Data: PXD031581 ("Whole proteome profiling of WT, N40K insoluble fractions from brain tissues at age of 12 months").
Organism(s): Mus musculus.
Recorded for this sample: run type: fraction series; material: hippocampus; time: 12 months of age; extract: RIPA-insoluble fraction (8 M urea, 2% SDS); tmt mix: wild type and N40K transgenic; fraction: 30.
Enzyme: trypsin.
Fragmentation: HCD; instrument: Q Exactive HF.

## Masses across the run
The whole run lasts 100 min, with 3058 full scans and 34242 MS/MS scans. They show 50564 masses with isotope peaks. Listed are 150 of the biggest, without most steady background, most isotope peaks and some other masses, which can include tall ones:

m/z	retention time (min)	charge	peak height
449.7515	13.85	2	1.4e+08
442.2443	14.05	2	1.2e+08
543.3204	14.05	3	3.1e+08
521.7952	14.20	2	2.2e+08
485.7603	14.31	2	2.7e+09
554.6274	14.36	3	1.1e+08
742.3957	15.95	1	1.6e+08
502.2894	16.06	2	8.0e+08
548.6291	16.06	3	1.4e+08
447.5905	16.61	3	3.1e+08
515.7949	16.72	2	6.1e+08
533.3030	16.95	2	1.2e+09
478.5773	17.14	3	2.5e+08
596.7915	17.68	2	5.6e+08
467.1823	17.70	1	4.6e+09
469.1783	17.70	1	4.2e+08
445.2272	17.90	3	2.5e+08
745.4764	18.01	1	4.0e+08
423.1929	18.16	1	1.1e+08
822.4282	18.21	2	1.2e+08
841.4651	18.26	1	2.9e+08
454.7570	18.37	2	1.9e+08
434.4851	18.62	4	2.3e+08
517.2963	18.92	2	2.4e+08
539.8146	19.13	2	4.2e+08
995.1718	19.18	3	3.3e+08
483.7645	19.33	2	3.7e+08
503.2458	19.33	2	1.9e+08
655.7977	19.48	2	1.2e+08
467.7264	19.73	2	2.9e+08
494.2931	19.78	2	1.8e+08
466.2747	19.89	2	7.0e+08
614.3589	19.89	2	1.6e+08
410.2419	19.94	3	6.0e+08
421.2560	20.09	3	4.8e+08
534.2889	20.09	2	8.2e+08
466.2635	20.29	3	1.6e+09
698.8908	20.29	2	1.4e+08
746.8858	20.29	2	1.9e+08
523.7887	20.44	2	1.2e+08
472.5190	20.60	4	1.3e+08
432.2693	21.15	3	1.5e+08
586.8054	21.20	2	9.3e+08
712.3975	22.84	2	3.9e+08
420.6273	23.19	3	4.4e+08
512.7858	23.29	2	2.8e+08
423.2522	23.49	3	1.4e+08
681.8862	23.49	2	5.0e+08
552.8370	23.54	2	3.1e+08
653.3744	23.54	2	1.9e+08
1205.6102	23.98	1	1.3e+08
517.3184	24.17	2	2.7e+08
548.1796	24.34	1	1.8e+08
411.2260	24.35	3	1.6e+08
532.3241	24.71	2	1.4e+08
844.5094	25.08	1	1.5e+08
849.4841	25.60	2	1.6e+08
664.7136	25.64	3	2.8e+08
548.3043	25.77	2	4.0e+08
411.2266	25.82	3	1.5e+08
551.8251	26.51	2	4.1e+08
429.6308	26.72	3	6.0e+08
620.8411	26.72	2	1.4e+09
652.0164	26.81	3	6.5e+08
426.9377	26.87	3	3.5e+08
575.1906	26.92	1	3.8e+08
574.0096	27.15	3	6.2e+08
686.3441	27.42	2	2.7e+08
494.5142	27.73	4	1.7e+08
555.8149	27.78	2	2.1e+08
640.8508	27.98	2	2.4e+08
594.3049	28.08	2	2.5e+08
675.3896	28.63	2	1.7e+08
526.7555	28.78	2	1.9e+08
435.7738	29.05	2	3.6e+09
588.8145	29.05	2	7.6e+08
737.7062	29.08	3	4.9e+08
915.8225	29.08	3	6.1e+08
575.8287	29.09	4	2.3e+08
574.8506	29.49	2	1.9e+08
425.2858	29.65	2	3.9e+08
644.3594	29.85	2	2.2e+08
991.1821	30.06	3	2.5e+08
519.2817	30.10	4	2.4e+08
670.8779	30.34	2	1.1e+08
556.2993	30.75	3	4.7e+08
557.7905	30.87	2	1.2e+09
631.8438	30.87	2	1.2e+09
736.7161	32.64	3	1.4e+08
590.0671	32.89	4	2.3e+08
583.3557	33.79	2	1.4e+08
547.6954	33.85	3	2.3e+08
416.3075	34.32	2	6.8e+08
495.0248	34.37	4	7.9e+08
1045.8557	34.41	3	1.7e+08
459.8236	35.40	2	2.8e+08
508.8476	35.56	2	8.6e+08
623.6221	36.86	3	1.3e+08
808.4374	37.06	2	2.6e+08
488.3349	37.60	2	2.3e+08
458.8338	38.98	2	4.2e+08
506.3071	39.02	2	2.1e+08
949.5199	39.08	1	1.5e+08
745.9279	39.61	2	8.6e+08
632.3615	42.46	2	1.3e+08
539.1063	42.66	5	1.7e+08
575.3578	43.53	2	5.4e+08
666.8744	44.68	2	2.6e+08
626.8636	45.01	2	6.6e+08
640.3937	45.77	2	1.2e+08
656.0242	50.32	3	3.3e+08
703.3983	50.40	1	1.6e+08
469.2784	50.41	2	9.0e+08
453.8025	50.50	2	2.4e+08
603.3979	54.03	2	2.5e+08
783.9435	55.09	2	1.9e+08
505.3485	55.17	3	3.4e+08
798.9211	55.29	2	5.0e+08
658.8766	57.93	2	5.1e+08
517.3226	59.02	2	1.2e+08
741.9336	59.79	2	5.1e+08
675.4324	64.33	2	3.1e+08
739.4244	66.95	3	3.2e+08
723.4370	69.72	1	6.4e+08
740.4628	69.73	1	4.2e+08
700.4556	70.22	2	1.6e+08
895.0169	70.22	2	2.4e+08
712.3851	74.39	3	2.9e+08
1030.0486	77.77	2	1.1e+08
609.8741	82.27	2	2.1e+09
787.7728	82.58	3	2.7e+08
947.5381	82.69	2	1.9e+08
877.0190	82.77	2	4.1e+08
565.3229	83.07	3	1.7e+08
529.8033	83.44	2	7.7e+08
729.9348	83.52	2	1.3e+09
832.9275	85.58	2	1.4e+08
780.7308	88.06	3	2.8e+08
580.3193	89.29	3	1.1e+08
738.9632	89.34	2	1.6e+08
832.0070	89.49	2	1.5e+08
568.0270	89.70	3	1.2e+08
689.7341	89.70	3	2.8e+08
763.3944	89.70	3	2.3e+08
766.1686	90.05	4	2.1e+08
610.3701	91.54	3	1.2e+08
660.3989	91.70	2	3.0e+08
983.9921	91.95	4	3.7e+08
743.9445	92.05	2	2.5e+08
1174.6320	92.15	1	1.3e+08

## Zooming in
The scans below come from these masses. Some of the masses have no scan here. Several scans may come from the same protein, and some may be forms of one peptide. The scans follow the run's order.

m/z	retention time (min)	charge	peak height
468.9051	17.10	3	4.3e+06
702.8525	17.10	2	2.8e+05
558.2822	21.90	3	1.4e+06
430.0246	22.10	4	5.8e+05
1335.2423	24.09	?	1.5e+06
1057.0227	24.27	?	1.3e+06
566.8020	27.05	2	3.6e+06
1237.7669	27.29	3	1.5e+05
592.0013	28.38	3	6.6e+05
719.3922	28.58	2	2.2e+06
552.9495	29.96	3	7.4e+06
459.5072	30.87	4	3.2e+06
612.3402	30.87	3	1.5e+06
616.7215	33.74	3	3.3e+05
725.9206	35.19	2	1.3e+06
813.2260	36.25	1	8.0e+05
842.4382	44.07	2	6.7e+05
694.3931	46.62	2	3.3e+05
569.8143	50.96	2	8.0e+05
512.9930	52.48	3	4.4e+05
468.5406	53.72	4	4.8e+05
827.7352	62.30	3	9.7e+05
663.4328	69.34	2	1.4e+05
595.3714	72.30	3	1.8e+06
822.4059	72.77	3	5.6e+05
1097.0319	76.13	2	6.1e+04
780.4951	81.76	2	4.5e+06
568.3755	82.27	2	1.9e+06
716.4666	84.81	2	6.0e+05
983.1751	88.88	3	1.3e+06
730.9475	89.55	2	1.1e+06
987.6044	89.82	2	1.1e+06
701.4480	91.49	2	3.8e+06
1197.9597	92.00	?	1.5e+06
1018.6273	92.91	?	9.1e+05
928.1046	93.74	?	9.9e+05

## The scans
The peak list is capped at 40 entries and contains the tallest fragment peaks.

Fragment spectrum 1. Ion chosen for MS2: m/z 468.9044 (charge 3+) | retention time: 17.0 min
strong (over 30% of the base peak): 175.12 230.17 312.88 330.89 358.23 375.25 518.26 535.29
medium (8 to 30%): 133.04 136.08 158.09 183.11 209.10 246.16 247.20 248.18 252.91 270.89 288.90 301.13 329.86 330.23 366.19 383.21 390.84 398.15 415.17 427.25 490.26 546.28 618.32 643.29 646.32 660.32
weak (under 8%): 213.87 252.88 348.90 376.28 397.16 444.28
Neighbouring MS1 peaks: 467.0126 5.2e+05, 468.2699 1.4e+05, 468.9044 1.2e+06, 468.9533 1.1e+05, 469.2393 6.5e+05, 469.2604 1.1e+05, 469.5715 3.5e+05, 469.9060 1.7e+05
Rank 1: [+229.1629]-QC[+57.0215]QVNYHAR (prob. 99%)
Source protein: Mitochondrial outer membrane protein SLC25A46 (Slc25a46, Q9CQS4)
Assigned peaks: b1 = 358.23 | y1 = 175.12 | whole tag = 230.17 | b2 = 518.26 | y5 = 660.32 | Y immonium = 136.08 | b3 = 646.32 | y2 = 246.16 | y3 = 383.21 | a2 = 490.26 | a1 = 330.23 | y4 = 546.28 | a3 = 618.32 | internal-HA = 209.10 | internal-YH = 301.13 | C(cam) immonium = 133.04 | y3-NH3 = 366.19 | y1-NH3 = 158.09 | y5-NH3 = 643.29 | internal-NYH = 415.17

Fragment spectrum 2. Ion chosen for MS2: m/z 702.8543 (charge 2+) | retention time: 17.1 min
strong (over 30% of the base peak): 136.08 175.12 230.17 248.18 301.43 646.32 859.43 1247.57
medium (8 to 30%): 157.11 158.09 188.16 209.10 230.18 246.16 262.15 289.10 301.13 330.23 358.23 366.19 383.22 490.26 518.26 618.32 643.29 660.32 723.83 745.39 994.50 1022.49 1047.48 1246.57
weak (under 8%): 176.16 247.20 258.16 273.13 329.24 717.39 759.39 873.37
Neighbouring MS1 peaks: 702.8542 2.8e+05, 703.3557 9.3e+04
The same neutral mass as scan 1, in a different charge state and at about the same time. Recurring here: that scan's b1, b2, b3, y1, y2, y3 and y5.
Rank 1: [+229.1629]-QC[+57.0215]QVNYHAR (prob. 99%)
Source protein: Mitochondrial outer membrane protein SLC25A46 (Slc25a46, Q9CQS4)
Assigned peaks: whole tag = 230.17 | y1 = 175.12 | b5 = 859.43 | Y immonium = 136.08 | b3 = 646.32 | y3-NH3 = 366.19 | internal-HA = 209.10 | internal-YH = 301.13 | b4 = 745.39 | b1 = 358.23 | y8 = 1047.48 | a3 = 618.32 | a1 = 330.23 | y1-NH3 = 158.09 | y5-NH3 = 643.29 | y2 = 246.16 | b2 = 518.26 | internal-C[+57.0215]Q = 289.10 | a6 = 994.50 | y3 = 383.22 | b6 = 1022.49 | y5 = 660.32 | y1-H2O = 157.11 | a2 = 490.26 | y6 = 759.39 | a4 = 717.39 | internal-YH-CO = 273.13

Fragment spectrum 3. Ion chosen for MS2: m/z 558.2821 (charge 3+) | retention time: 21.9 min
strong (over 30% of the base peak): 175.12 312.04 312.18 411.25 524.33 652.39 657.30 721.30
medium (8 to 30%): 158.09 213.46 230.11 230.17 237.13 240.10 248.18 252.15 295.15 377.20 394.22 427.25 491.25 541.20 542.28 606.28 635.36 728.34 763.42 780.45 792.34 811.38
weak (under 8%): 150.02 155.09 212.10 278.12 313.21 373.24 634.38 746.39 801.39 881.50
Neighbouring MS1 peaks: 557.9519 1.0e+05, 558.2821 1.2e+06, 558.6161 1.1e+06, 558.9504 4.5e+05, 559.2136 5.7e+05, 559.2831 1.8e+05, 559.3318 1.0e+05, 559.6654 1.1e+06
Rank 1: [+229.1629]-M[+15.9949]NDDATQQLVHR (prob. 99%)
Source protein: Copine-4 (Cpne4, Q8BLR2)
Assigned peaks: b4-CH4SO = 657.30 | y1 = 175.12 | b4 = 721.30 | y4 = 524.33 | y3 = 411.25 | y2 = 312.18 | y5 = 652.39 | y2-NH3 = 295.15 | b3-CH4SO = 542.28 | b5-CH4SO = 728.34 | whole tag = 230.17 | b5 = 792.34 | y6 = 780.45 | y6-NH3 = 763.42 | b2 = 491.25 | b1 = 377.20 | y5-NH3 = 635.36 | b3 = 606.28 | y1-NH3 = 158.09 | b2-CH4SO = 427.25 | internal-VH = 237.13 | internal-TQ = 230.11 | y3-NH3 = 394.22 | internal-TQ-H2O = 212.10 | y7 = 881.50

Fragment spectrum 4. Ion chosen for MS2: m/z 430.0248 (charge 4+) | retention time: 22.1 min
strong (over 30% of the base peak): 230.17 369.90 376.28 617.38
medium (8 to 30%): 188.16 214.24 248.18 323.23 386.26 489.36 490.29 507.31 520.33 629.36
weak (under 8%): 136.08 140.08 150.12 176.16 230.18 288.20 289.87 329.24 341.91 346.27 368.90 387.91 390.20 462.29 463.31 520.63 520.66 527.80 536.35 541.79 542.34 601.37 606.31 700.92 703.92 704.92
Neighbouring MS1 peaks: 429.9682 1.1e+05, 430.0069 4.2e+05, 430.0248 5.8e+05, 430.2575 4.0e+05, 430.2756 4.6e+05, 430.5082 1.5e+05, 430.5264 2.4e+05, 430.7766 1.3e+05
Rank 1: [+229.1629]-PYRPK[+229.1629]PGSK[+229.1629] (prob. 99%)
Source protein: RNA-binding Raly-like protein (Ralyl, Q8BTF8)
Assigned peaks: whole tag = 230.17 | y1 = 376.28 | y4 = 617.38 | b3-NH3 = 629.36 | y3 = 520.33 | b2 = 490.29 | a2 = 462.29 | y2 = 463.31 | b5-NH3++ = 542.34 | Y immonium = 136.08 | y6++ = 536.35

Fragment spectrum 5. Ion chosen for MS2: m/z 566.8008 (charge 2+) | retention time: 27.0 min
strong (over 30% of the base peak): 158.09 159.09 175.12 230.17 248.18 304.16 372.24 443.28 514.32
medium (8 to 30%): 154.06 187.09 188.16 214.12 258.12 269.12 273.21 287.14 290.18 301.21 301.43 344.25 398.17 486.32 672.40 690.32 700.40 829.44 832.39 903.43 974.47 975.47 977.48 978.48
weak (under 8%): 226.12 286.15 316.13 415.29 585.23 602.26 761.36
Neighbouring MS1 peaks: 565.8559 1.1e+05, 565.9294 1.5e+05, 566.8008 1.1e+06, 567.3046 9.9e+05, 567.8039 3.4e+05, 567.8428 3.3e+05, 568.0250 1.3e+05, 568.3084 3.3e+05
Rank 1: [+229.1629]-AAAAWEER (prob. 99%)
Source protein: Spectrin beta chain (Sptbn4, Q8VIE5)
Assigned peaks: b4 = 514.32 | y1 = 175.12 | whole tag = 230.17 | b3 = 443.28 | y2 = 304.16 | W immonium = 159.09 | b2 = 372.24 | y1-NH3 = 158.09 | b1 = 301.21 | a1 = 273.21 | b5 = 700.40 | y7 = 832.39 | y2-NH3 = 287.14 | a4 = 486.32 | a5 = 672.40 | a2 = 344.25 | internal-AW = 258.12 | b6 = 829.44 | internal-AAA = 214.12 | y5 = 690.32 | a3 = 415.29 | y2-H2O = 286.15 | internal-WE = 316.13 | y6 = 761.36 | y4-NH3 = 602.26

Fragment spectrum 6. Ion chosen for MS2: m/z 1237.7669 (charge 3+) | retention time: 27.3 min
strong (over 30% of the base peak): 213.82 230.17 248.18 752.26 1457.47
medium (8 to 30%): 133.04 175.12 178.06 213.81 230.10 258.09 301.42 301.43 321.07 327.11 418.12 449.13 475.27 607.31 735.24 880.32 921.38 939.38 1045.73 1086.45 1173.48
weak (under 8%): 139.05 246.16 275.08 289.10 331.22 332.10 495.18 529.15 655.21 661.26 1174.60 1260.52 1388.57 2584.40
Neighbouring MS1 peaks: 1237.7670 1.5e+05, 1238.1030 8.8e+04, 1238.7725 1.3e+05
Rank 1: [+229.1629]-TGSC[+57.0215]C[+57.0215]GSFSSQSC[+57.0215]GGGC[+57.0215]C[+57.0215]QPC[+57.0215]C[+57.0215]C[+57.0215]QPC[+57.0215]C[+57.0215]C[+57.0215]R (prob. 90%)
Source protein: Keratin associated protein 2-20 (Krtap2-20, A0PK51) (or a close relative), a common contaminant
Assigned peaks: y5 = 752.26 | y10 = 1457.47 | whole tag = 230.17 | C(cam) immonium = 133.04 | internal-PC[+57.0215]C[+57.0215] = 418.12 | y1 = 175.12 | b3 = 475.27 | b8 = 1086.45 | internal-C[+57.0215]C[+57.0215]Q = 449.13 | b9 = 1173.48 | y5-NH3 = 735.24 | b7-H2O = 921.38 | b7 = 939.38 | y6 = 880.32 | internal-C[+57.0215]GGG = 332.10 | y3 = 495.18 | internal-C[+57.0215]GG = 275.08 | b10 = 1260.52 | b11 = 1388.57 | b1 = 331.22 | y4 = 655.21

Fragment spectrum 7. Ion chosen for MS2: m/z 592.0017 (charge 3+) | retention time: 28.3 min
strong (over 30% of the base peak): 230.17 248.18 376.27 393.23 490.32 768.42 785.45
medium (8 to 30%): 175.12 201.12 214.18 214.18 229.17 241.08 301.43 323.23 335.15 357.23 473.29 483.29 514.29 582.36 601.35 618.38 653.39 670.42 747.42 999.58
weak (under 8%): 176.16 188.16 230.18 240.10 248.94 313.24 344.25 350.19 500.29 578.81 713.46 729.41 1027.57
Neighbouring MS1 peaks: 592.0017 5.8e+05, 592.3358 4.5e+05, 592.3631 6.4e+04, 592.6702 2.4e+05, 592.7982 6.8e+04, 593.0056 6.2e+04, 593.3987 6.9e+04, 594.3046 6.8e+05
Rank 1: [+229.1629]-RNVADLEEQNK[+229.1629] (prob. 99%)
Source protein: Microtubule cross-linking factor 3 (Mtcl3, Q6NZL0)
Assigned peaks: whole tag = 230.17 | b5++ = 393.23 | b5 = 785.45 | y2 = 490.32 | b5-NH3 = 768.42 | y1 = 376.27 | y3-NH3 = 601.35 | y3 = 618.38 | b3-NH3 = 582.36 | b2-NH3 = 483.29 | y4 = 747.42 | a7 = 999.58 | b4 = 670.42 | y2-NH3 = 473.29 | b4-NH3 = 653.39 | b7++ = 514.29 | b7 = 1027.57 | b8++ = 578.81 | y4-H2O = 729.41

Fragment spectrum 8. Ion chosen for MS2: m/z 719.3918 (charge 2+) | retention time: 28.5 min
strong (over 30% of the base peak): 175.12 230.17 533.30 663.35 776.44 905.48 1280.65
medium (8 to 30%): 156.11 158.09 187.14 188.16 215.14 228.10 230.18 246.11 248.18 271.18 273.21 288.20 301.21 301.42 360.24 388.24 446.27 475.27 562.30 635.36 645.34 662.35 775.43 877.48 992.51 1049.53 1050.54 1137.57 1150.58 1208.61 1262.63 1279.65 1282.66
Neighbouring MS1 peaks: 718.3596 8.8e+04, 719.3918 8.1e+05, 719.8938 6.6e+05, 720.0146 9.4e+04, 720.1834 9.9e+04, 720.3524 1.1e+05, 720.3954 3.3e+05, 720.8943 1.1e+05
Rank 1: [+229.1629]-ASSSTLESGTLR (prob. 99%)
Source protein: Tubby protein (Tub, P50586)
Assigned peaks: whole tag = 230.17 | y1 = 175.12 | b5 = 663.35 | y5 = 533.30 | b6 = 776.44 | b7 = 905.48 | b1 = 301.21 | y1-NH3 = 158.09 | a1 = 273.21 | y11 = 1137.57 | y2-NH3 = 271.18 | b5-H2O = 645.34 | b4 = 562.30 | internal-TL-CO = 187.14 | b2 = 388.24 | y10 = 1050.54 | b3 = 475.27 | y2 = 288.20 | a2 = 360.24 | y6 = 662.35 | b9 = 1049.53 | internal-SGT-H2O = 228.10 | y4 = 446.27 | b8 = 992.51 | y7 = 775.43 | a5 = 635.36 | internal-TL = 215.14 | internal-SGT = 246.11 | a7 = 877.48 | b10 = 1150.58

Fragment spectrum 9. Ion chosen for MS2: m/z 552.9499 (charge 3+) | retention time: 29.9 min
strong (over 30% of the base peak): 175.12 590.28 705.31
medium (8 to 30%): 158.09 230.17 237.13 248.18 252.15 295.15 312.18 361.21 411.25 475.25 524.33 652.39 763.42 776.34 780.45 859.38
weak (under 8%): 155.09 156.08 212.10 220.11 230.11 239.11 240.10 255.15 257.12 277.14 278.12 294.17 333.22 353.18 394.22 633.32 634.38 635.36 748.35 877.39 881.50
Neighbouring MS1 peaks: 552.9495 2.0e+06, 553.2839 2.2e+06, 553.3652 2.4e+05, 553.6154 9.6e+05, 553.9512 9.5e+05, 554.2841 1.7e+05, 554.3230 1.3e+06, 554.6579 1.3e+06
Compared with scan 3, the neutral mass is about 16.00 Da lighter. The peaks in common include that scan's y1, y2, y3, y4, y5, y6 and y7. Moved by the same mass: scan 3's b1 to 361.21, b2 to 475.25, b3 to 590.28, b4 to 705.31, b5 to 776.34.
Rank 1: [+229.1629]-MNDDATQQLVHR (prob. 99%)
Source protein: Copine-4 (Cpne4, Q8BLR2)
Assigned peaks: b4 = 705.31 | y1 = 175.12 | b3 = 590.28 | y2 = 312.18 | whole tag = 230.17 | y3 = 411.25 | b5 = 776.34 | y4 = 524.33 | b2 = 475.25 | y2-NH3 = 295.15 | b1 = 361.21 | y5 = 652.39 | internal-VH = 237.13 | y6-NH3 = 763.42 | y6 = 780.45 | b6-H2O = 859.38 | y1-NH3 = 158.09 | y5-NH3 = 635.36 | y3-NH3 = 394.22 | internal-TQ = 230.11 | a1 = 333.22 | b6 = 877.39 | a5 = 748.35 | internal-TQ-H2O = 212.10 | internal-QQ = 257.12 | y7 = 881.50 | y2-H2O = 294.17

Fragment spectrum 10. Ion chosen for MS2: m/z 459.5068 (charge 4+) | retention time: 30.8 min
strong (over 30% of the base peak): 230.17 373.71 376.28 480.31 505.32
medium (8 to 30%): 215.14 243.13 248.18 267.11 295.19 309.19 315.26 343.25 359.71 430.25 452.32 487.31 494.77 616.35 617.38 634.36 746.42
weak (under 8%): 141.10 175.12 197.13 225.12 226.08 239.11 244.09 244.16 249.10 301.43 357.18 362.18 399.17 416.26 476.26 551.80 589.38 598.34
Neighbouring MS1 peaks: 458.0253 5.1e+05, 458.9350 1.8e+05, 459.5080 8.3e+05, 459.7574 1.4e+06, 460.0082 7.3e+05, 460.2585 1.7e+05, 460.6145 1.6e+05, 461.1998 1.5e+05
Rank 1: [+229.1629]-LHHELENVEEK[+229.1629] (prob. 99%)
Source protein: Microtubule cross-linking factor 3 (Mtcl3, Q6NZL0)
Assigned peaks: b2 = 480.31 | y1 = 376.28 | b4++ = 373.71 | y2 = 505.32 | whole tag = 230.17 | b1 = 343.25 | b3++ = 309.19 | y3 = 634.36 | y2-H2O = 487.31 | b5++ = 430.25 | y3-H2O = 616.35 | a2 = 452.32 | b3 = 617.38 | internal-HE = 267.11 | b6++ = 494.77 | internal-EL-CO = 215.14 | b4 = 746.42 | a1 = 315.26 | internal-EL = 243.13 | internal-HE-H2O = 249.10 | b7++ = 551.80 | a3 = 589.38 | internal-HE-CO = 239.11 | internal-EN-H2O = 226.08 | internal-LEN = 357.18 | internal-EN = 244.09 | y2-H2O++ = 244.16 | internal-EL-H2O = 225.12

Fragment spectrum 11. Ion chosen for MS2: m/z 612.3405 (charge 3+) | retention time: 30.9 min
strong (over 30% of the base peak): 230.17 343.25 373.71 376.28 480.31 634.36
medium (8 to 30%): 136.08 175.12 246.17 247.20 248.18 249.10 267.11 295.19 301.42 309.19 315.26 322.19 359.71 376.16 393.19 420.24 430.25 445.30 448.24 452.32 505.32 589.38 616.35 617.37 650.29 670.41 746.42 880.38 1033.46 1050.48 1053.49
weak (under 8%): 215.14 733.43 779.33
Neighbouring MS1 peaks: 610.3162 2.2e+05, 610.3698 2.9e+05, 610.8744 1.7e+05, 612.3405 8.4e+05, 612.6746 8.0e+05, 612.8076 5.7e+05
The same neutral mass as scan 10, in a different charge state and at about the same time. Shared peaks include that scan's b3, b3++, b4, b4++, b5++, y1, y2 and y3.
Rank 1: [+229.1629]-LHHELENVEEK[+229.1629] (prob. 99%)
Source protein: Microtubule cross-linking factor 3 (Mtcl3, Q6NZL0)
Assigned peaks: b2 = 480.31 | whole tag = 230.17 | b4++ = 373.71 | b1 = 343.25 | y1 = 376.28 | y3 = 634.36 | y2 = 505.32 | a2 = 452.32 | b3++ = 309.19 | b3 = 617.37 | b4 = 746.42 | a3 = 589.38 | a1 = 315.26 | y3-H2O = 616.35 | internal-HE-H2O = 249.10 | b5++ = 430.25 | internal-HE = 267.11 | y4 = 733.43

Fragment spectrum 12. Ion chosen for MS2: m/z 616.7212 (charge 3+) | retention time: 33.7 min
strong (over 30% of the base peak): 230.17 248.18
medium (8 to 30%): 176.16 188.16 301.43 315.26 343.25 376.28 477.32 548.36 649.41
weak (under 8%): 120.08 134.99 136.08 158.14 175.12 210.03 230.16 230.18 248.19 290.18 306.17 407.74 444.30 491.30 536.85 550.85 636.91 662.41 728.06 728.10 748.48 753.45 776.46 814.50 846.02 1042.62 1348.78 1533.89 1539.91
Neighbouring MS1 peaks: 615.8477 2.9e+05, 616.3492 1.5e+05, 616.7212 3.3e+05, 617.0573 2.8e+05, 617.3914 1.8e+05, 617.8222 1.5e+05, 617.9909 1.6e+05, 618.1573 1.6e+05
Rank 1: [+229.1629]-ITGK[+229.1629]NQVTATK[+229.1629] (prob. 99%)
Source protein: Dihydrolipoyl dehydrogenase, mitochondrial (Dld, O08749)
Assigned peaks: whole tag = 230.17 | y1 = 376.28 | y4 = 649.41 | a1 = 315.26 | b1 = 343.25 | y3 = 548.36 | y2 = 477.32 | b6++ = 550.85 | y5 = 748.48 | b2 = 444.30 | y10++ = 753.45

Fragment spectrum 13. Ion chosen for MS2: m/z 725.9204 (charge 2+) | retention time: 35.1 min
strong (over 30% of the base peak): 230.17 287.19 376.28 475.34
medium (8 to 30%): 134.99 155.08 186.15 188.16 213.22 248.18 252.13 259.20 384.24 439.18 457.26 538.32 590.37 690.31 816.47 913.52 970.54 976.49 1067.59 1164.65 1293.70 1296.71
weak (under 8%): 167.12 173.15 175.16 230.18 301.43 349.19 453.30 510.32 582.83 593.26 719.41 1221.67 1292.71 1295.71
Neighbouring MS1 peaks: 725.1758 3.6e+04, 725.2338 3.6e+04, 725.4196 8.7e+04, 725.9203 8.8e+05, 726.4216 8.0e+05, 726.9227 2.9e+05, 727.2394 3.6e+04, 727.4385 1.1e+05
Rank 1: [+229.1629]-GPPGPPEDVK[+229.1629] (prob. 99%)
Source protein: Contactin-6 (Cntn6, Q9JMB8)
Assigned peaks: whole tag = 230.17 | b1 = 287.19 | y2 = 475.34 | y1 = 376.28 | y6 = 913.52 | b2 = 384.24 | y5 = 816.47 | b4 = 538.32 | b8 = 976.49 | a1 = 259.20 | y7 = 970.54 | y3 = 590.37 | internal-PG = 155.08 | y8 = 1067.59 | y9 = 1164.65 | internal-PPED = 439.18 | internal-PPG = 252.13 | y6++ = 457.26 | a3 = 453.30 | internal-PGPPED = 593.26 | y9++ = 582.83 | a4 = 510.32 | internal-PPGP = 349.19 | y4 = 719.41

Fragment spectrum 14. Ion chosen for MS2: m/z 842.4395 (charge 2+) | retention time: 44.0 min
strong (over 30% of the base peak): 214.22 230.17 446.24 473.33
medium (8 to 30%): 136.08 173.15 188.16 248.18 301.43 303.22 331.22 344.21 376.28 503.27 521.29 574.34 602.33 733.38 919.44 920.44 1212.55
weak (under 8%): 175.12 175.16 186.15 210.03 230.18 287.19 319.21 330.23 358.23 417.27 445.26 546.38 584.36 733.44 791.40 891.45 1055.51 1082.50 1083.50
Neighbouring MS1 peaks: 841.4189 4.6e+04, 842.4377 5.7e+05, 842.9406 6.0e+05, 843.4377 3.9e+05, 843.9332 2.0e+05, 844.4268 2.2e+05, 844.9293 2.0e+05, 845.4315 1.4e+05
Rank 1: [+229.1629]-TDGVMGEYEPK[+229.1629] (prob. 99%)
Source protein: Contactin-6 (Cntn6, Q9JMB8)
Assigned peaks: whole tag = 230.17 | y2 = 473.33 | b2 = 446.24 | b4 = 602.33 | y1 = 376.28 | a4 = 574.34 | b3 = 503.27 | b1 = 331.22 | b7 = 919.44 | b5 = 733.38 | Y immonium = 136.08 | a1 = 303.22 | y3-H2O = 584.36 | a7 = 891.45 | b8 iso1 = 1083.50 | b8 = 1082.50

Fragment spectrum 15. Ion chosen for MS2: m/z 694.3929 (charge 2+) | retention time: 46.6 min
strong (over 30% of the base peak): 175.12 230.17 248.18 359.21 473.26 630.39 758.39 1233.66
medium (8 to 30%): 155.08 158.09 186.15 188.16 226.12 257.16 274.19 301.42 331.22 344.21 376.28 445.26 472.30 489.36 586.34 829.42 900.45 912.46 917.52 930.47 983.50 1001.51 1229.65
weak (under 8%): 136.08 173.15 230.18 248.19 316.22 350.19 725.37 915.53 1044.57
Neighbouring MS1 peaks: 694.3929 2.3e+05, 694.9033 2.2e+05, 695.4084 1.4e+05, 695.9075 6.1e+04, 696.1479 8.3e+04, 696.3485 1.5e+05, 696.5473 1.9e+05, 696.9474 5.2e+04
Rank 1: [+229.1629]-NELGDATAIVR (prob. 99%)
Source protein: Advillin (Avil, O88398)
Assigned peaks: whole tag = 230.17 | y1 = 175.12 | y6 = 630.39 | b5 = 758.39 | b2 = 473.26 | b1 = 344.21 | b7 = 930.47 | b6 = 829.42 | y1-NH3 = 158.09 | y2-NH3 = 257.16 | b8 = 1001.51 | b7-H2O = 912.46 | b3 = 586.34 | y2 = 274.19 | a2 = 445.26 | b8-H2O = 983.50 | y9 = 915.53 | a1 = 316.22 | y10 = 1044.57

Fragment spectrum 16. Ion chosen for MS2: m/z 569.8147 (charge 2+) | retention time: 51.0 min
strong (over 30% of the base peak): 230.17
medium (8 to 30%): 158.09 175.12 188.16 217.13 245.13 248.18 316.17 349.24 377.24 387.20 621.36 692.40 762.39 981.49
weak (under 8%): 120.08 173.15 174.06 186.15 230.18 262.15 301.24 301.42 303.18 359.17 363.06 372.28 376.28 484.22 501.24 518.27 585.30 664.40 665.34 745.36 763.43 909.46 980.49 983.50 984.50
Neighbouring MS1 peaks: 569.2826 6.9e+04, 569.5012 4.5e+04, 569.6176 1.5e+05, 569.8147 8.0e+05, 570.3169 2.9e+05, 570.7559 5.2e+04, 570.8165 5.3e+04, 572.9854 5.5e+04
Rank 1: [+229.1629]-FPFAANSR (prob. 99%)
Source protein: Dihydrolipoyl dehydrogenase, mitochondrial (Dld, O08749)
Assigned peaks: whole tag = 230.17 | y7 = 762.39 | b1 = 377.24 | a1 = 349.24 | internal-PFA = 316.17 | internal-PF-CO = 217.13 | y1 = 175.12 | y1-NH3 = 158.09 | internal-PF = 245.13 | b4 = 692.40 | b3 = 621.36 | internal-PFAA = 387.20 | F immonium = 120.08 | y5 = 518.27 | y2 = 262.15 | y5-NH3 = 501.24 | y3-NH3 = 359.17 | y6 = 665.34 | b5 = 763.43 | a4 = 664.40 | y7-NH3 = 745.36

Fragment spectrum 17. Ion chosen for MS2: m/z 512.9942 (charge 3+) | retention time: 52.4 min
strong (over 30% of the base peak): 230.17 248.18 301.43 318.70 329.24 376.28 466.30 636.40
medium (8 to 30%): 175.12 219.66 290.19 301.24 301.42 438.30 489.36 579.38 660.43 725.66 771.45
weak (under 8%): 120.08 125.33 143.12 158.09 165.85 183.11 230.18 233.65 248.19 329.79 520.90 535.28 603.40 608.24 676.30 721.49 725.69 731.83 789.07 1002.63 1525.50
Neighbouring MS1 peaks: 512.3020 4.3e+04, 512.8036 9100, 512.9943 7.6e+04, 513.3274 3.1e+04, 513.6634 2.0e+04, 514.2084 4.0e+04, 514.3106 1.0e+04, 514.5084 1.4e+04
Rank 1: [+229.1629]-VHLGLQGNLK[+229.1629] (prob. 99%)
Source protein: Eukaryotic translation initiation factor 2D (Eif2d, Q61211)
Assigned peaks: b2 = 466.30 | whole tag = 230.17 | y1 = 376.28 | b1 = 329.24 | b4 = 636.40 | b4++ = 318.70 | y4 = 660.43 | a1 = 301.24 | b3 = 579.38 | y5-NH3 = 771.45 | y2 = 489.36 | b3++ = 290.19 | a2 = 438.30 | b2++ = 233.65 | y3 = 603.40

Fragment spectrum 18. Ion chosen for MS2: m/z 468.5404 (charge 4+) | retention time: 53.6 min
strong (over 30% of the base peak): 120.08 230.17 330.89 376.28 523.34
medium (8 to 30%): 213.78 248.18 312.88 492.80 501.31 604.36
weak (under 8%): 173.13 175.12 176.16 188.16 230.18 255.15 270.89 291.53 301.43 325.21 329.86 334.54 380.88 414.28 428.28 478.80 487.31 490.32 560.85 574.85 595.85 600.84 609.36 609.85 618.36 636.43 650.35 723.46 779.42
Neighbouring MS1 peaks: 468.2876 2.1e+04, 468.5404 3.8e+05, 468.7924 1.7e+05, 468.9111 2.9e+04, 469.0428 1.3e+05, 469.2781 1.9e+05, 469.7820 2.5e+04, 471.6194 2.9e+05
Rank 1: [+229.1629]-RK[+229.1629]EEFSLFK[+229.1629] (prob. 99%)
Source protein: Metal transporter CNNM3 (Cnnm3, Q32NY4)
Assigned peaks: F immonium = 120.08 | y1 = 376.28 | y2 = 523.34 | whole tag = 230.17 | b4-NH3++ = 492.80 | b4++ = 501.31 | b6++ = 618.36 | b6-H2O++ = 609.36 | b5++ = 574.85 | b6-NH3++ = 609.85 | b4+++ = 334.54 | b3-NH3++ = 428.28 | y3 = 636.43 | y4 = 723.46 | b3+++ = 291.53

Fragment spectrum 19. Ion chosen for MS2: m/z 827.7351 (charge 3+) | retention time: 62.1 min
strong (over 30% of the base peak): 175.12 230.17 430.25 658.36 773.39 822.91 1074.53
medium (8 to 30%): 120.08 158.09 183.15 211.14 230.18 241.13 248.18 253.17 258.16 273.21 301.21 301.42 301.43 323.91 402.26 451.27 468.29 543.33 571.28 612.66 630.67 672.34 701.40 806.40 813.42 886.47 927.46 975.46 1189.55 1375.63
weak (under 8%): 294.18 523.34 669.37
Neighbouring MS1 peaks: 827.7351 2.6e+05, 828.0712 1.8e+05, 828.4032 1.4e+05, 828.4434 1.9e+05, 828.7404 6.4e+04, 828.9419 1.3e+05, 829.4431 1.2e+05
Rank 1: [+229.1629]-AELDDLRGEDFNGSSNPLM[+15.9949]R (prob. 90%)
Source protein: Microtubule cross-linking factor 3 (Mtcl3, Q6NZL0)
Assigned peaks: b5 = 773.39 | whole tag = 230.17 | y1 = 175.12 | y10-CH4SO = 1074.53 | b4 = 658.36 | b2 = 430.25 | y4-CH4SO = 468.29 | b1 = 301.21 | F immonium = 120.08 | y8-CH4SO = 813.42 | y13-CH4SO = 1375.63 | y1-NH3 = 158.09 | internal-PL-CO = 183.15 | y9-CH4SO = 927.46 | b10++ = 672.34 | y11-CH4SO = 1189.55 | precursor-CH4SO+++ = 806.40 | a1 = 273.21 | b3 = 543.33 | b16++ = 975.46 | y2-CH4SO = 258.16 | b6 = 886.47 | a2 = 402.26 | internal-PL = 211.14 | y6-CH4SO = 669.37

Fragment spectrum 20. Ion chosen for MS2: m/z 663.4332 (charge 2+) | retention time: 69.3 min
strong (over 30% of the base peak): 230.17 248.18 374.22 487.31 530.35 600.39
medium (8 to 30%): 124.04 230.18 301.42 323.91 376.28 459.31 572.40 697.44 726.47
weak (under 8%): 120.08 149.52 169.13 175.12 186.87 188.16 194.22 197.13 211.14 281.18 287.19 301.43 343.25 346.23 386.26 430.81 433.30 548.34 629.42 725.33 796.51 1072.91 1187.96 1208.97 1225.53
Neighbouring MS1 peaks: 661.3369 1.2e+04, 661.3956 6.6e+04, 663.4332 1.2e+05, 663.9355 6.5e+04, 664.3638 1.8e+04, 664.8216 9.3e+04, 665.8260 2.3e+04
Rank 1: [+229.1629]-GSLLPVPGK[+229.1629] (prob. 99%)
Source protein: Protein YIPF1 (Yipf1, Q91VU1)
Assigned peaks: y3 = 530.35 | b3 = 487.31 | whole tag = 230.17 | b4 = 600.39 | b2 = 374.22 | a3 = 459.31 | a4 = 572.40 | y1 = 376.28 | y5 = 726.47 | b5 = 697.44 | a2 = 346.23 | internal-PV-CO = 169.13 | b6 = 796.51 | y4 = 629.42 | internal-LP = 211.14 | internal-PV = 197.13 | y2 = 433.30 | b1 = 287.19

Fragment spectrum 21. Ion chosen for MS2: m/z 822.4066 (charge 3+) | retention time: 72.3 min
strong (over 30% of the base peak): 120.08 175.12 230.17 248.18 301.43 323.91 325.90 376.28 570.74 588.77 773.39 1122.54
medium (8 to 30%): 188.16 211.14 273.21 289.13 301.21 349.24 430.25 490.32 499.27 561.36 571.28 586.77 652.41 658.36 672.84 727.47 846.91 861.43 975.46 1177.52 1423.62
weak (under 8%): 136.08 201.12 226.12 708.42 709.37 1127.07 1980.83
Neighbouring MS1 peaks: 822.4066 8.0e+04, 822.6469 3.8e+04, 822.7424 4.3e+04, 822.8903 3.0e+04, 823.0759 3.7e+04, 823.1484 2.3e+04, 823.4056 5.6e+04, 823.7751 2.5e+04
Against scan 19, the neutral mass is about 15.99 Da lighter. The peaks in common include scan 19's b1, b2, b4, b5 and y1.
Rank 1: [+229.1629]-AELDDLRGEDFNGSSNPLMR (prob. 90%)
Source protein: Microtubule cross-linking factor 3 (Mtcl3, Q6NZL0)
Assigned peaks: whole tag = 230.17 | b5 = 773.39 | y1 = 175.12 | F immonium = 120.08 | y10 = 1122.54 | b4 = 658.36 | b2 = 430.25 | y15++ = 846.91 | y13 = 1423.62 | y8 = 861.43 | y4-NH3 = 499.27 | a1 = 273.21 | y9 = 975.46 | y2-NH3 = 289.13 | b1 = 301.21

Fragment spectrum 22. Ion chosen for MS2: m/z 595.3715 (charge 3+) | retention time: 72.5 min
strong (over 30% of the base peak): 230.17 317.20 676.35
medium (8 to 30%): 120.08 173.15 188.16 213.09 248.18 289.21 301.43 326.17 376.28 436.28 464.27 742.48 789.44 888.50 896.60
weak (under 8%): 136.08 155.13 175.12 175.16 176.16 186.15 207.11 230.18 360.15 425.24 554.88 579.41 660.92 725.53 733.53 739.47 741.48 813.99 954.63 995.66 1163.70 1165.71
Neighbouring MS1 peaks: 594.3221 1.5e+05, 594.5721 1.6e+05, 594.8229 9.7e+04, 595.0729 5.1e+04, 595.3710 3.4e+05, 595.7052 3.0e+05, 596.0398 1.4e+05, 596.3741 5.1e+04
Rank 1: [+229.1629]-SFPDIVYK[+229.1629]K[+229.1629] (prob. 99%)
Source protein: Dihydropyrimidinase-related protein 5 (Dpysl5, Q9EQF6)
Assigned peaks: whole tag = 230.17 | b4 = 676.35 | b1 = 317.20 | y1 = 376.28 | F immonium = 120.08 | b2 = 464.27 | internal-PD = 213.09 | a2 = 436.28 | internal-PDI = 326.17 | a1 = 289.21 | y3 = 896.60 | b5 = 789.44 | b6 = 888.50 | Y immonium = 136.08 | internal-PDIV = 425.24 | y7++ = 660.92 | y2 = 733.53 | internal-FPD = 360.15 | y4 = 995.66 | y5++ = 554.88

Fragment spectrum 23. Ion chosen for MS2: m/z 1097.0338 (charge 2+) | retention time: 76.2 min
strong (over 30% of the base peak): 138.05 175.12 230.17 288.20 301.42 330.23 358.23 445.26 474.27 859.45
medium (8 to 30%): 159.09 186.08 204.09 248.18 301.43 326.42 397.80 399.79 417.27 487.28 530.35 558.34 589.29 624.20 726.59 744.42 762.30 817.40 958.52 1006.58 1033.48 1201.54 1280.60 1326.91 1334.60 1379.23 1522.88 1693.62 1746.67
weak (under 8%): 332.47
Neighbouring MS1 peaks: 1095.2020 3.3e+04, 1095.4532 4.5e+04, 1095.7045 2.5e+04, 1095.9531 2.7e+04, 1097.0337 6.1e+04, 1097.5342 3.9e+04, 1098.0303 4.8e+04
Rank 1: [+229.1629]-QSLWDVSDTDVEDGEIR (prob. 99%)
Source protein: Delayed-rectifier potassium channel regulatory subunit KCNS2 (Kcns2, O35174)
Assigned peaks: y4 = 474.27 | whole tag = 230.17 | y2 = 288.20 | y1 = 175.12 | b2 = 445.26 | b5 = 859.45 | b1 = 358.23 | a1 = 330.23 | y7 = 817.40 | b3 = 558.34 | y9 = 1033.48 | a3 = 530.35 | y5 = 589.29 | b4 = 744.42 | y12 = 1334.60 | b6 = 958.52 | W immonium = 159.09 | a2 = 417.27

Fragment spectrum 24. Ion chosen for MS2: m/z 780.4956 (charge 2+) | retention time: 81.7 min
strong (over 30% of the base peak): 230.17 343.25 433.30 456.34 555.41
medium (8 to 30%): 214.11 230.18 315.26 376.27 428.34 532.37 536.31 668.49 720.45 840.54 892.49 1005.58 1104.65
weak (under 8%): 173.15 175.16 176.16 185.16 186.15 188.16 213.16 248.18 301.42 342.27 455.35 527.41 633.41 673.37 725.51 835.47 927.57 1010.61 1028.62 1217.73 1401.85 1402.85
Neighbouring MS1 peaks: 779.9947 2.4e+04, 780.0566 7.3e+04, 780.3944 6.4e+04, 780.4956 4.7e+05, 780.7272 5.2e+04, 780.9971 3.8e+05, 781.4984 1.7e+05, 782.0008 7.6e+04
Rank 1: [+229.1629]-LIVIGDSTVGK[+229.1629] (prob. 99%)
Source protein: Ras-related protein Rab-39B (Rab39b, Q8BHC1) (or a close relative)
Assigned peaks: whole tag = 230.17 | b1 = 343.25 | b2 = 456.34 | b3 = 555.41 | y2 = 433.30 | a1 = 315.26 | y5 = 720.45 | y7 = 892.49 | y1 = 376.27 | a2 = 428.34 | y3 = 532.37 | y8 = 1005.58 | b4 = 668.49 | b6 = 840.54 | y9 = 1104.65 | a3 = 527.41 | y6 = 835.47 | y4 = 633.41 | y10 = 1217.73 | b7 = 927.57 | internal-IV-CO = 185.16 | internal-IV = 213.16 | b5 = 725.51 | b8-H2O = 1010.61 | b8 = 1028.62

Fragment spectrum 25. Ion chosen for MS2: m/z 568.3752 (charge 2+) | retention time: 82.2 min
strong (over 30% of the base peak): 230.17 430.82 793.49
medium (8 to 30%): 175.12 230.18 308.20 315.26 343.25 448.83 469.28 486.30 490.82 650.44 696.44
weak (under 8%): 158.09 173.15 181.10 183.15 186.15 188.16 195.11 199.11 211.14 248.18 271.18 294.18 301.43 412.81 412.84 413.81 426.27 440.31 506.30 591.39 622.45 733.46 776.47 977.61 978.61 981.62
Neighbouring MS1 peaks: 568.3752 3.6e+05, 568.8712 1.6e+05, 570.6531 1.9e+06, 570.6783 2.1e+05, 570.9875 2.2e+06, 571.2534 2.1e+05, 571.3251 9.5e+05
Rank 1: [+229.1629]-LPPLPTIR (prob. 99%)
Source protein: Dimethyladenosine transferase 1, mitochondrial (Tfb1m, Q8JZM0)
Assigned peaks: whole tag = 230.17 | y7 = 793.49 | b1 = 343.25 | a1 = 315.26 | y1 = 175.12 | internal-PPL = 308.20 | y4-NH3 = 469.28 | y4 = 486.30 | y6 = 696.44 | b4 = 650.44 | y7-NH3 = 776.47 | y1-NH3 = 158.09 | a4 = 622.45 | b2 = 440.31 | y2-NH3 = 271.18 | internal-PPLPT = 506.30

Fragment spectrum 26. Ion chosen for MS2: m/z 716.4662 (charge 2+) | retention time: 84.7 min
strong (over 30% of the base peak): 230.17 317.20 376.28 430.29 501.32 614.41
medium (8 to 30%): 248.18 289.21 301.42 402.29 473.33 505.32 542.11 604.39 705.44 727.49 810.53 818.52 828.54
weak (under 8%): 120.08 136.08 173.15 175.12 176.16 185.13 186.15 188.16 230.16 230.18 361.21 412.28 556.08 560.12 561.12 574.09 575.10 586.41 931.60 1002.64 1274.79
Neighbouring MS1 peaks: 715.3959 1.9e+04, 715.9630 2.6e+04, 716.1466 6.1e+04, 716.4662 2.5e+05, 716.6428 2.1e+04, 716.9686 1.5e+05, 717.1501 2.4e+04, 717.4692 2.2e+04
Rank 1: [+229.1629]-SLALLTVEK[+229.1629] (prob. 99%)
Source protein: Ubiquitin carboxyl-terminal hydrolase 19 (Usp19, Q3UJD6)
Assigned peaks: whole tag = 230.17 | b3 = 501.32 | b4 = 614.41 | b2 = 430.29 | b1 = 317.20 | y1 = 376.28 | y2 = 505.32 | y4 = 705.44 | b5 = 727.49 | a3 = 473.33 | a2 = 402.29 | y5 = 818.52 | a1 = 289.21 | y3 = 604.39 | b6-H2O = 810.53 | b6 = 828.54 | y6 = 931.60 | y7 = 1002.64 | b2-H2O = 412.28 | a4 = 586.41 | internal-LA = 185.13

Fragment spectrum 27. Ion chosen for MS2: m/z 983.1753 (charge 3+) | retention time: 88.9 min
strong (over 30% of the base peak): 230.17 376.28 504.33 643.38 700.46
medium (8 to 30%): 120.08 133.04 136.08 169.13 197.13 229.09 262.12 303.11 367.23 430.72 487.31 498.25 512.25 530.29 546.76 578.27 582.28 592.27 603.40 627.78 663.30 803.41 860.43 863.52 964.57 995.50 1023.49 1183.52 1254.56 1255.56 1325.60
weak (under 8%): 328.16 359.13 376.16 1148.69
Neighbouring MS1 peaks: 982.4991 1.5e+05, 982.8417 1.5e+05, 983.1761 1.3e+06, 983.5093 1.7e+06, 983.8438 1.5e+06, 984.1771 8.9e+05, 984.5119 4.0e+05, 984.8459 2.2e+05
Rank 1: [+229.1629]-HYLC[+57.0215]GYC[+57.0215]AAFNNVAITYPVQK[+229.1629] (prob. 99%)
Source protein: Mitochondrial nicotinamide adenine dinucleotide transporter SLC25A51 (Slc25a51, Q5HZI9)
Assigned peaks: y4 = 700.46 | whole tag = 230.17 | y2 = 504.33 | y1 = 376.28 | b3 = 643.38 | b2 = 530.29 | b1 = 367.23 | b6 = 1023.49 | F immonium = 120.08 | Y immonium = 136.08 | y5 = 863.52 | b5 = 860.43 | b7++ = 592.27 | y6 = 964.57 | b8++ = 627.78 | C(cam) immonium = 133.04 | internal-PV-CO = 169.13 | b4 = 803.41 | b9 = 1325.60 | b5++ = 430.72 | internal-C[+57.0215]AA = 303.11 | a6 = 995.50 | internal-NN = 229.09 | b8 iso1 = 1255.56 | b7 = 1183.52 | y3 = 603.40 | b9++ = 663.30 | b8 = 1254.56 | internal-FN = 262.12 | internal-PV = 197.13 | y2-NH3 = 487.31 | b6++ = 512.25 | y8 = 1148.69 | internal-NNV = 328.16 | internal-FNN = 376.16

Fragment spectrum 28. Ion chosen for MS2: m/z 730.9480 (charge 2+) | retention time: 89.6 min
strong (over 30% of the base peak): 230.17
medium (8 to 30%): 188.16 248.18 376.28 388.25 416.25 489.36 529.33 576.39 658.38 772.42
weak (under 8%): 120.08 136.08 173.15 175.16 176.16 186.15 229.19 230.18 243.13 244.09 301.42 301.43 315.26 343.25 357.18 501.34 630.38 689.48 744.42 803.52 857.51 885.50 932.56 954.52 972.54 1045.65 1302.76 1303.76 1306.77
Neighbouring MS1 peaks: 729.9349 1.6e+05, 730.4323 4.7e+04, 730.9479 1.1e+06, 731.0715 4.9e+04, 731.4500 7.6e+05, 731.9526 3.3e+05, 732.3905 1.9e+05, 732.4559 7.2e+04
Rank 1: [+229.1629]-WLENISLK[+229.1629] (prob. 99%)
Source protein: Dimethyladenosine transferase 1, mitochondrial (Tfb1m, Q8JZM0)
Assigned peaks: whole tag = 230.17 | b1 = 416.25 | y1 = 376.28 | b4 = 772.42 | y3 = 576.39 | b3 = 658.38 | b2 = 529.33 | a1 = 388.25 | y2 = 489.36 | b5 = 885.50 | y4 = 689.48 | y7 = 1045.65 | b6 = 972.54 | y6 = 932.56 | y5 = 803.52 | internal-LEN = 357.18 | a5 = 857.51 | a2 = 501.34 | b6-H2O = 954.52 | a3 = 630.38 | a4 = 744.42 | internal-LE = 243.13 | internal-EN = 244.09

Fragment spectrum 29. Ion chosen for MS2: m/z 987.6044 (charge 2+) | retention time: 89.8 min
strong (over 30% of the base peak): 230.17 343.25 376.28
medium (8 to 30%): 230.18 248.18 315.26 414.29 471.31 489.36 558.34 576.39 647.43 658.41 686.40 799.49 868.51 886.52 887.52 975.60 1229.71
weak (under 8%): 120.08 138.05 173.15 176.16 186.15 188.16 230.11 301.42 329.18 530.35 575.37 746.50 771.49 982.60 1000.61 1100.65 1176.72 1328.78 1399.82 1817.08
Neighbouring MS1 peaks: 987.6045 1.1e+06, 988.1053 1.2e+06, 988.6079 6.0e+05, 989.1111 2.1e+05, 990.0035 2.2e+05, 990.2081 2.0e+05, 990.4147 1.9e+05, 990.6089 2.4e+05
Rank 1: [+229.1629]-LAGSQLSITQVASIK[+229.1629] (prob. 99%)
Source protein: RAS protein activator like 2 (Rasal2, E9PW37)
Assigned peaks: whole tag = 230.17 | y1 = 376.28 | b1 = 343.25 | b5 = 686.40 | y4 = 647.43 | y3 = 576.39 | a1 = 315.26 | b2 = 414.29 | b7 iso1 = 887.52 | b6 = 799.49 | b7 = 886.52 | b4 = 558.34 | y2 = 489.36 | b3 = 471.31 | a5 = 658.41 | y7 = 975.60 | b7-H2O = 868.51 | internal-TQ = 230.11 | y5 = 746.50 | a4 = 530.35 | b9 = 1100.65 | a6 = 771.49 | internal-SQL = 329.18

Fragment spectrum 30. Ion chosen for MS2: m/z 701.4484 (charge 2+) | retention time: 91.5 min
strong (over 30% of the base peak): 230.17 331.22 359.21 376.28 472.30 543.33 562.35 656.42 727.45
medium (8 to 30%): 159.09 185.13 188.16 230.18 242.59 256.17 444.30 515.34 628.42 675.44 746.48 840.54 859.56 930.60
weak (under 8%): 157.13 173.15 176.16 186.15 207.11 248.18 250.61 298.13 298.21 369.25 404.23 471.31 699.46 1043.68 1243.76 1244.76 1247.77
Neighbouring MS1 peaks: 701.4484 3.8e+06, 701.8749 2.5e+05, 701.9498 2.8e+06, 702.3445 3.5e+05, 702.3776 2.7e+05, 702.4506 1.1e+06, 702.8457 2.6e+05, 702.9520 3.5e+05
Rank 1: [+229.1629]-EIAIALWK[+229.1629] (prob. 99%)
Source protein: DCN1-like protein 3 (Dcun1d3, Q8K0V2)
Assigned peaks: whole tag = 230.17 | b3 = 543.33 | b1 = 359.21 | b5 = 727.45 | b2 = 472.30 | b4 = 656.42 | y1 = 376.28 | y2 = 562.35 | a1 = 331.22 | y4 = 746.48 | y3 = 675.44 | a2 = 444.30 | b6 = 840.54 | W immonium = 159.09 | y6 = 930.60 | a3 = 515.34 | internal-IA = 185.13 | y5 = 859.56 | internal-AIA = 256.17 | a4 = 628.42 | internal-IAIA = 369.25 | internal-IAI = 298.21 | y7 = 1043.68 | internal-IA-CO = 157.13 | a5 = 699.46

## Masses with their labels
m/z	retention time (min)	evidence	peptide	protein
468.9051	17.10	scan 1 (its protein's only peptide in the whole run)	[+229.1629]-QC[+57.0215]QVNYHAR	Slc25a46 (rests on one peptide)
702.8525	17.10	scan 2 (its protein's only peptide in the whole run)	[+229.1629]-QC[+57.0215]QVNYHAR	Slc25a46 (rests on one peptide)
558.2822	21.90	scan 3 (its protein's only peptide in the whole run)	[+229.1629]-M[+15.9949]NDDATQQLVHR	Cpne4 (rests on one peptide)
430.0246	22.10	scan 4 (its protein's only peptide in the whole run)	[+229.1629]-PYRPK[+229.1629]PGSK[+229.1629]	Ralyl (rests on one peptide)
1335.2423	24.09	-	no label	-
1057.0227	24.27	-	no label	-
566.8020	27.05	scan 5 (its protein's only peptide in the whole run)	[+229.1629]-AAAAWEER	Sptbn4 (rests on one peptide)
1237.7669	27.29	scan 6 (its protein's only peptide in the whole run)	[+229.1629]-TGSC[+57.0215]C[+57.0215]GSFSSQSC[+57.0215]GGGC[+57.0215]C[+57.0215]QPC[+57.0215]C[+57.0215]C[+57.0215]QPC[+57.0215]C[+57.0215]C[+57.0215]R	Krtap2-20 (or a close relative), a contaminant (rests on one peptide)
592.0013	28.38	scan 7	[+229.1629]-RNVADLEEQNK[+229.1629]	Mtcl3
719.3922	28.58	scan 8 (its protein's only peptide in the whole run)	[+229.1629]-ASSSTLESGTLR	Tub (rests on one peptide)
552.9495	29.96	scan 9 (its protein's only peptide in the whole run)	[+229.1629]-MNDDATQQLVHR	Cpne4 (rests on one peptide)
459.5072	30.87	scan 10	[+229.1629]-LHHELENVEEK[+229.1629]	Mtcl3
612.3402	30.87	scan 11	[+229.1629]-LHHELENVEEK[+229.1629]	Mtcl3
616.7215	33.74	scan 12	[+229.1629]-ITGK[+229.1629]NQVTATK[+229.1629]	Dld
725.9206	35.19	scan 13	[+229.1629]-GPPGPPEDVK[+229.1629]	Cntn6
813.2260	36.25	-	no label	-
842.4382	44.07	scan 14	[+229.1629]-TDGVMGEYEPK[+229.1629]	Cntn6
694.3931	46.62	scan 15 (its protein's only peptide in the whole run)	[+229.1629]-NELGDATAIVR	Avil (rests on one peptide)
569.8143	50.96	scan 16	[+229.1629]-FPFAANSR	Dld
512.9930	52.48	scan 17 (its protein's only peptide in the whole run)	[+229.1629]-VHLGLQGNLK[+229.1629]	Eif2d (rests on one peptide)
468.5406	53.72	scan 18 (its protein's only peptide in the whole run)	[+229.1629]-RK[+229.1629]EEFSLFK[+229.1629]	Cnnm3 (rests on one peptide)
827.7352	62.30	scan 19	[+229.1629]-AELDDLRGEDFNGSSNPLM[+15.9949]R	Mtcl3
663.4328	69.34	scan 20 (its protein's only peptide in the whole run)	[+229.1629]-GSLLPVPGK[+229.1629]	Yipf1 (rests on one peptide)
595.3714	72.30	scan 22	[+229.1629]-SFPDIVYK[+229.1629]K[+229.1629]	Dpysl5
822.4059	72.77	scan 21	[+229.1629]-AELDDLRGEDFNGSSNPLMR	Mtcl3
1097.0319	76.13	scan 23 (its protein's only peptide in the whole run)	[+229.1629]-QSLWDVSDTDVEDGEIR	Kcns2 (rests on one peptide)
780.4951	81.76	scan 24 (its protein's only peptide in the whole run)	[+229.1629]-LIVIGDSTVGK[+229.1629]	Rab39b (or a close relative) (rests on one peptide)
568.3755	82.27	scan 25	[+229.1629]-LPPLPTIR	Tfb1m
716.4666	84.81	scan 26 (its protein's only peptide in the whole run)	[+229.1629]-SLALLTVEK[+229.1629]	Usp19 (rests on one peptide)
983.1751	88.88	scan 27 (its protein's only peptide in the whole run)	[+229.1629]-HYLC[+57.0215]GYC[+57.0215]AAFNNVAITYPVQK[+229.1629]	Slc25a51 (rests on one peptide)
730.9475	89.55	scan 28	[+229.1629]-WLENISLK[+229.1629]	Tfb1m
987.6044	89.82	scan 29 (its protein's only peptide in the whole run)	[+229.1629]-LAGSQLSITQVASIK[+229.1629]	Rasal2 (rests on one peptide)
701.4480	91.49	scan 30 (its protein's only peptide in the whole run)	[+229.1629]-EIAIALWK[+229.1629]	Dcun1d3 (rests on one peptide)
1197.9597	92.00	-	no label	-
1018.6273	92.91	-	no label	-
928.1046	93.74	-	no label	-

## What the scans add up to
- Scans 7, 10, 11, 19 and 21: 3 peptides of Microtubule cross-linking factor 3 (Mtcl3, Q6NZL0). These scans cover residues 449-459, 615-634 and 659-669 of its 945 residues.
- Scans 12 and 16: 2 peptides of Dihydrolipoyl dehydrogenase, mitochondrial (Dld, O08749). These scans cover residues 156-166 and 421-428 of its 509 residues.
- Scans 13 and 14: 2 peptides of Contactin-6 (Cntn6, Q9JMB8). These scans cover residues 218-228 and 596-605 of its 1028 residues.
- Scans 25 and 28: 2 peptides of Dimethyladenosine transferase 1, mitochondrial (Tfb1m, Q8JZM0). These scans cover residues 12-19 and 154-161 of its 345 residues.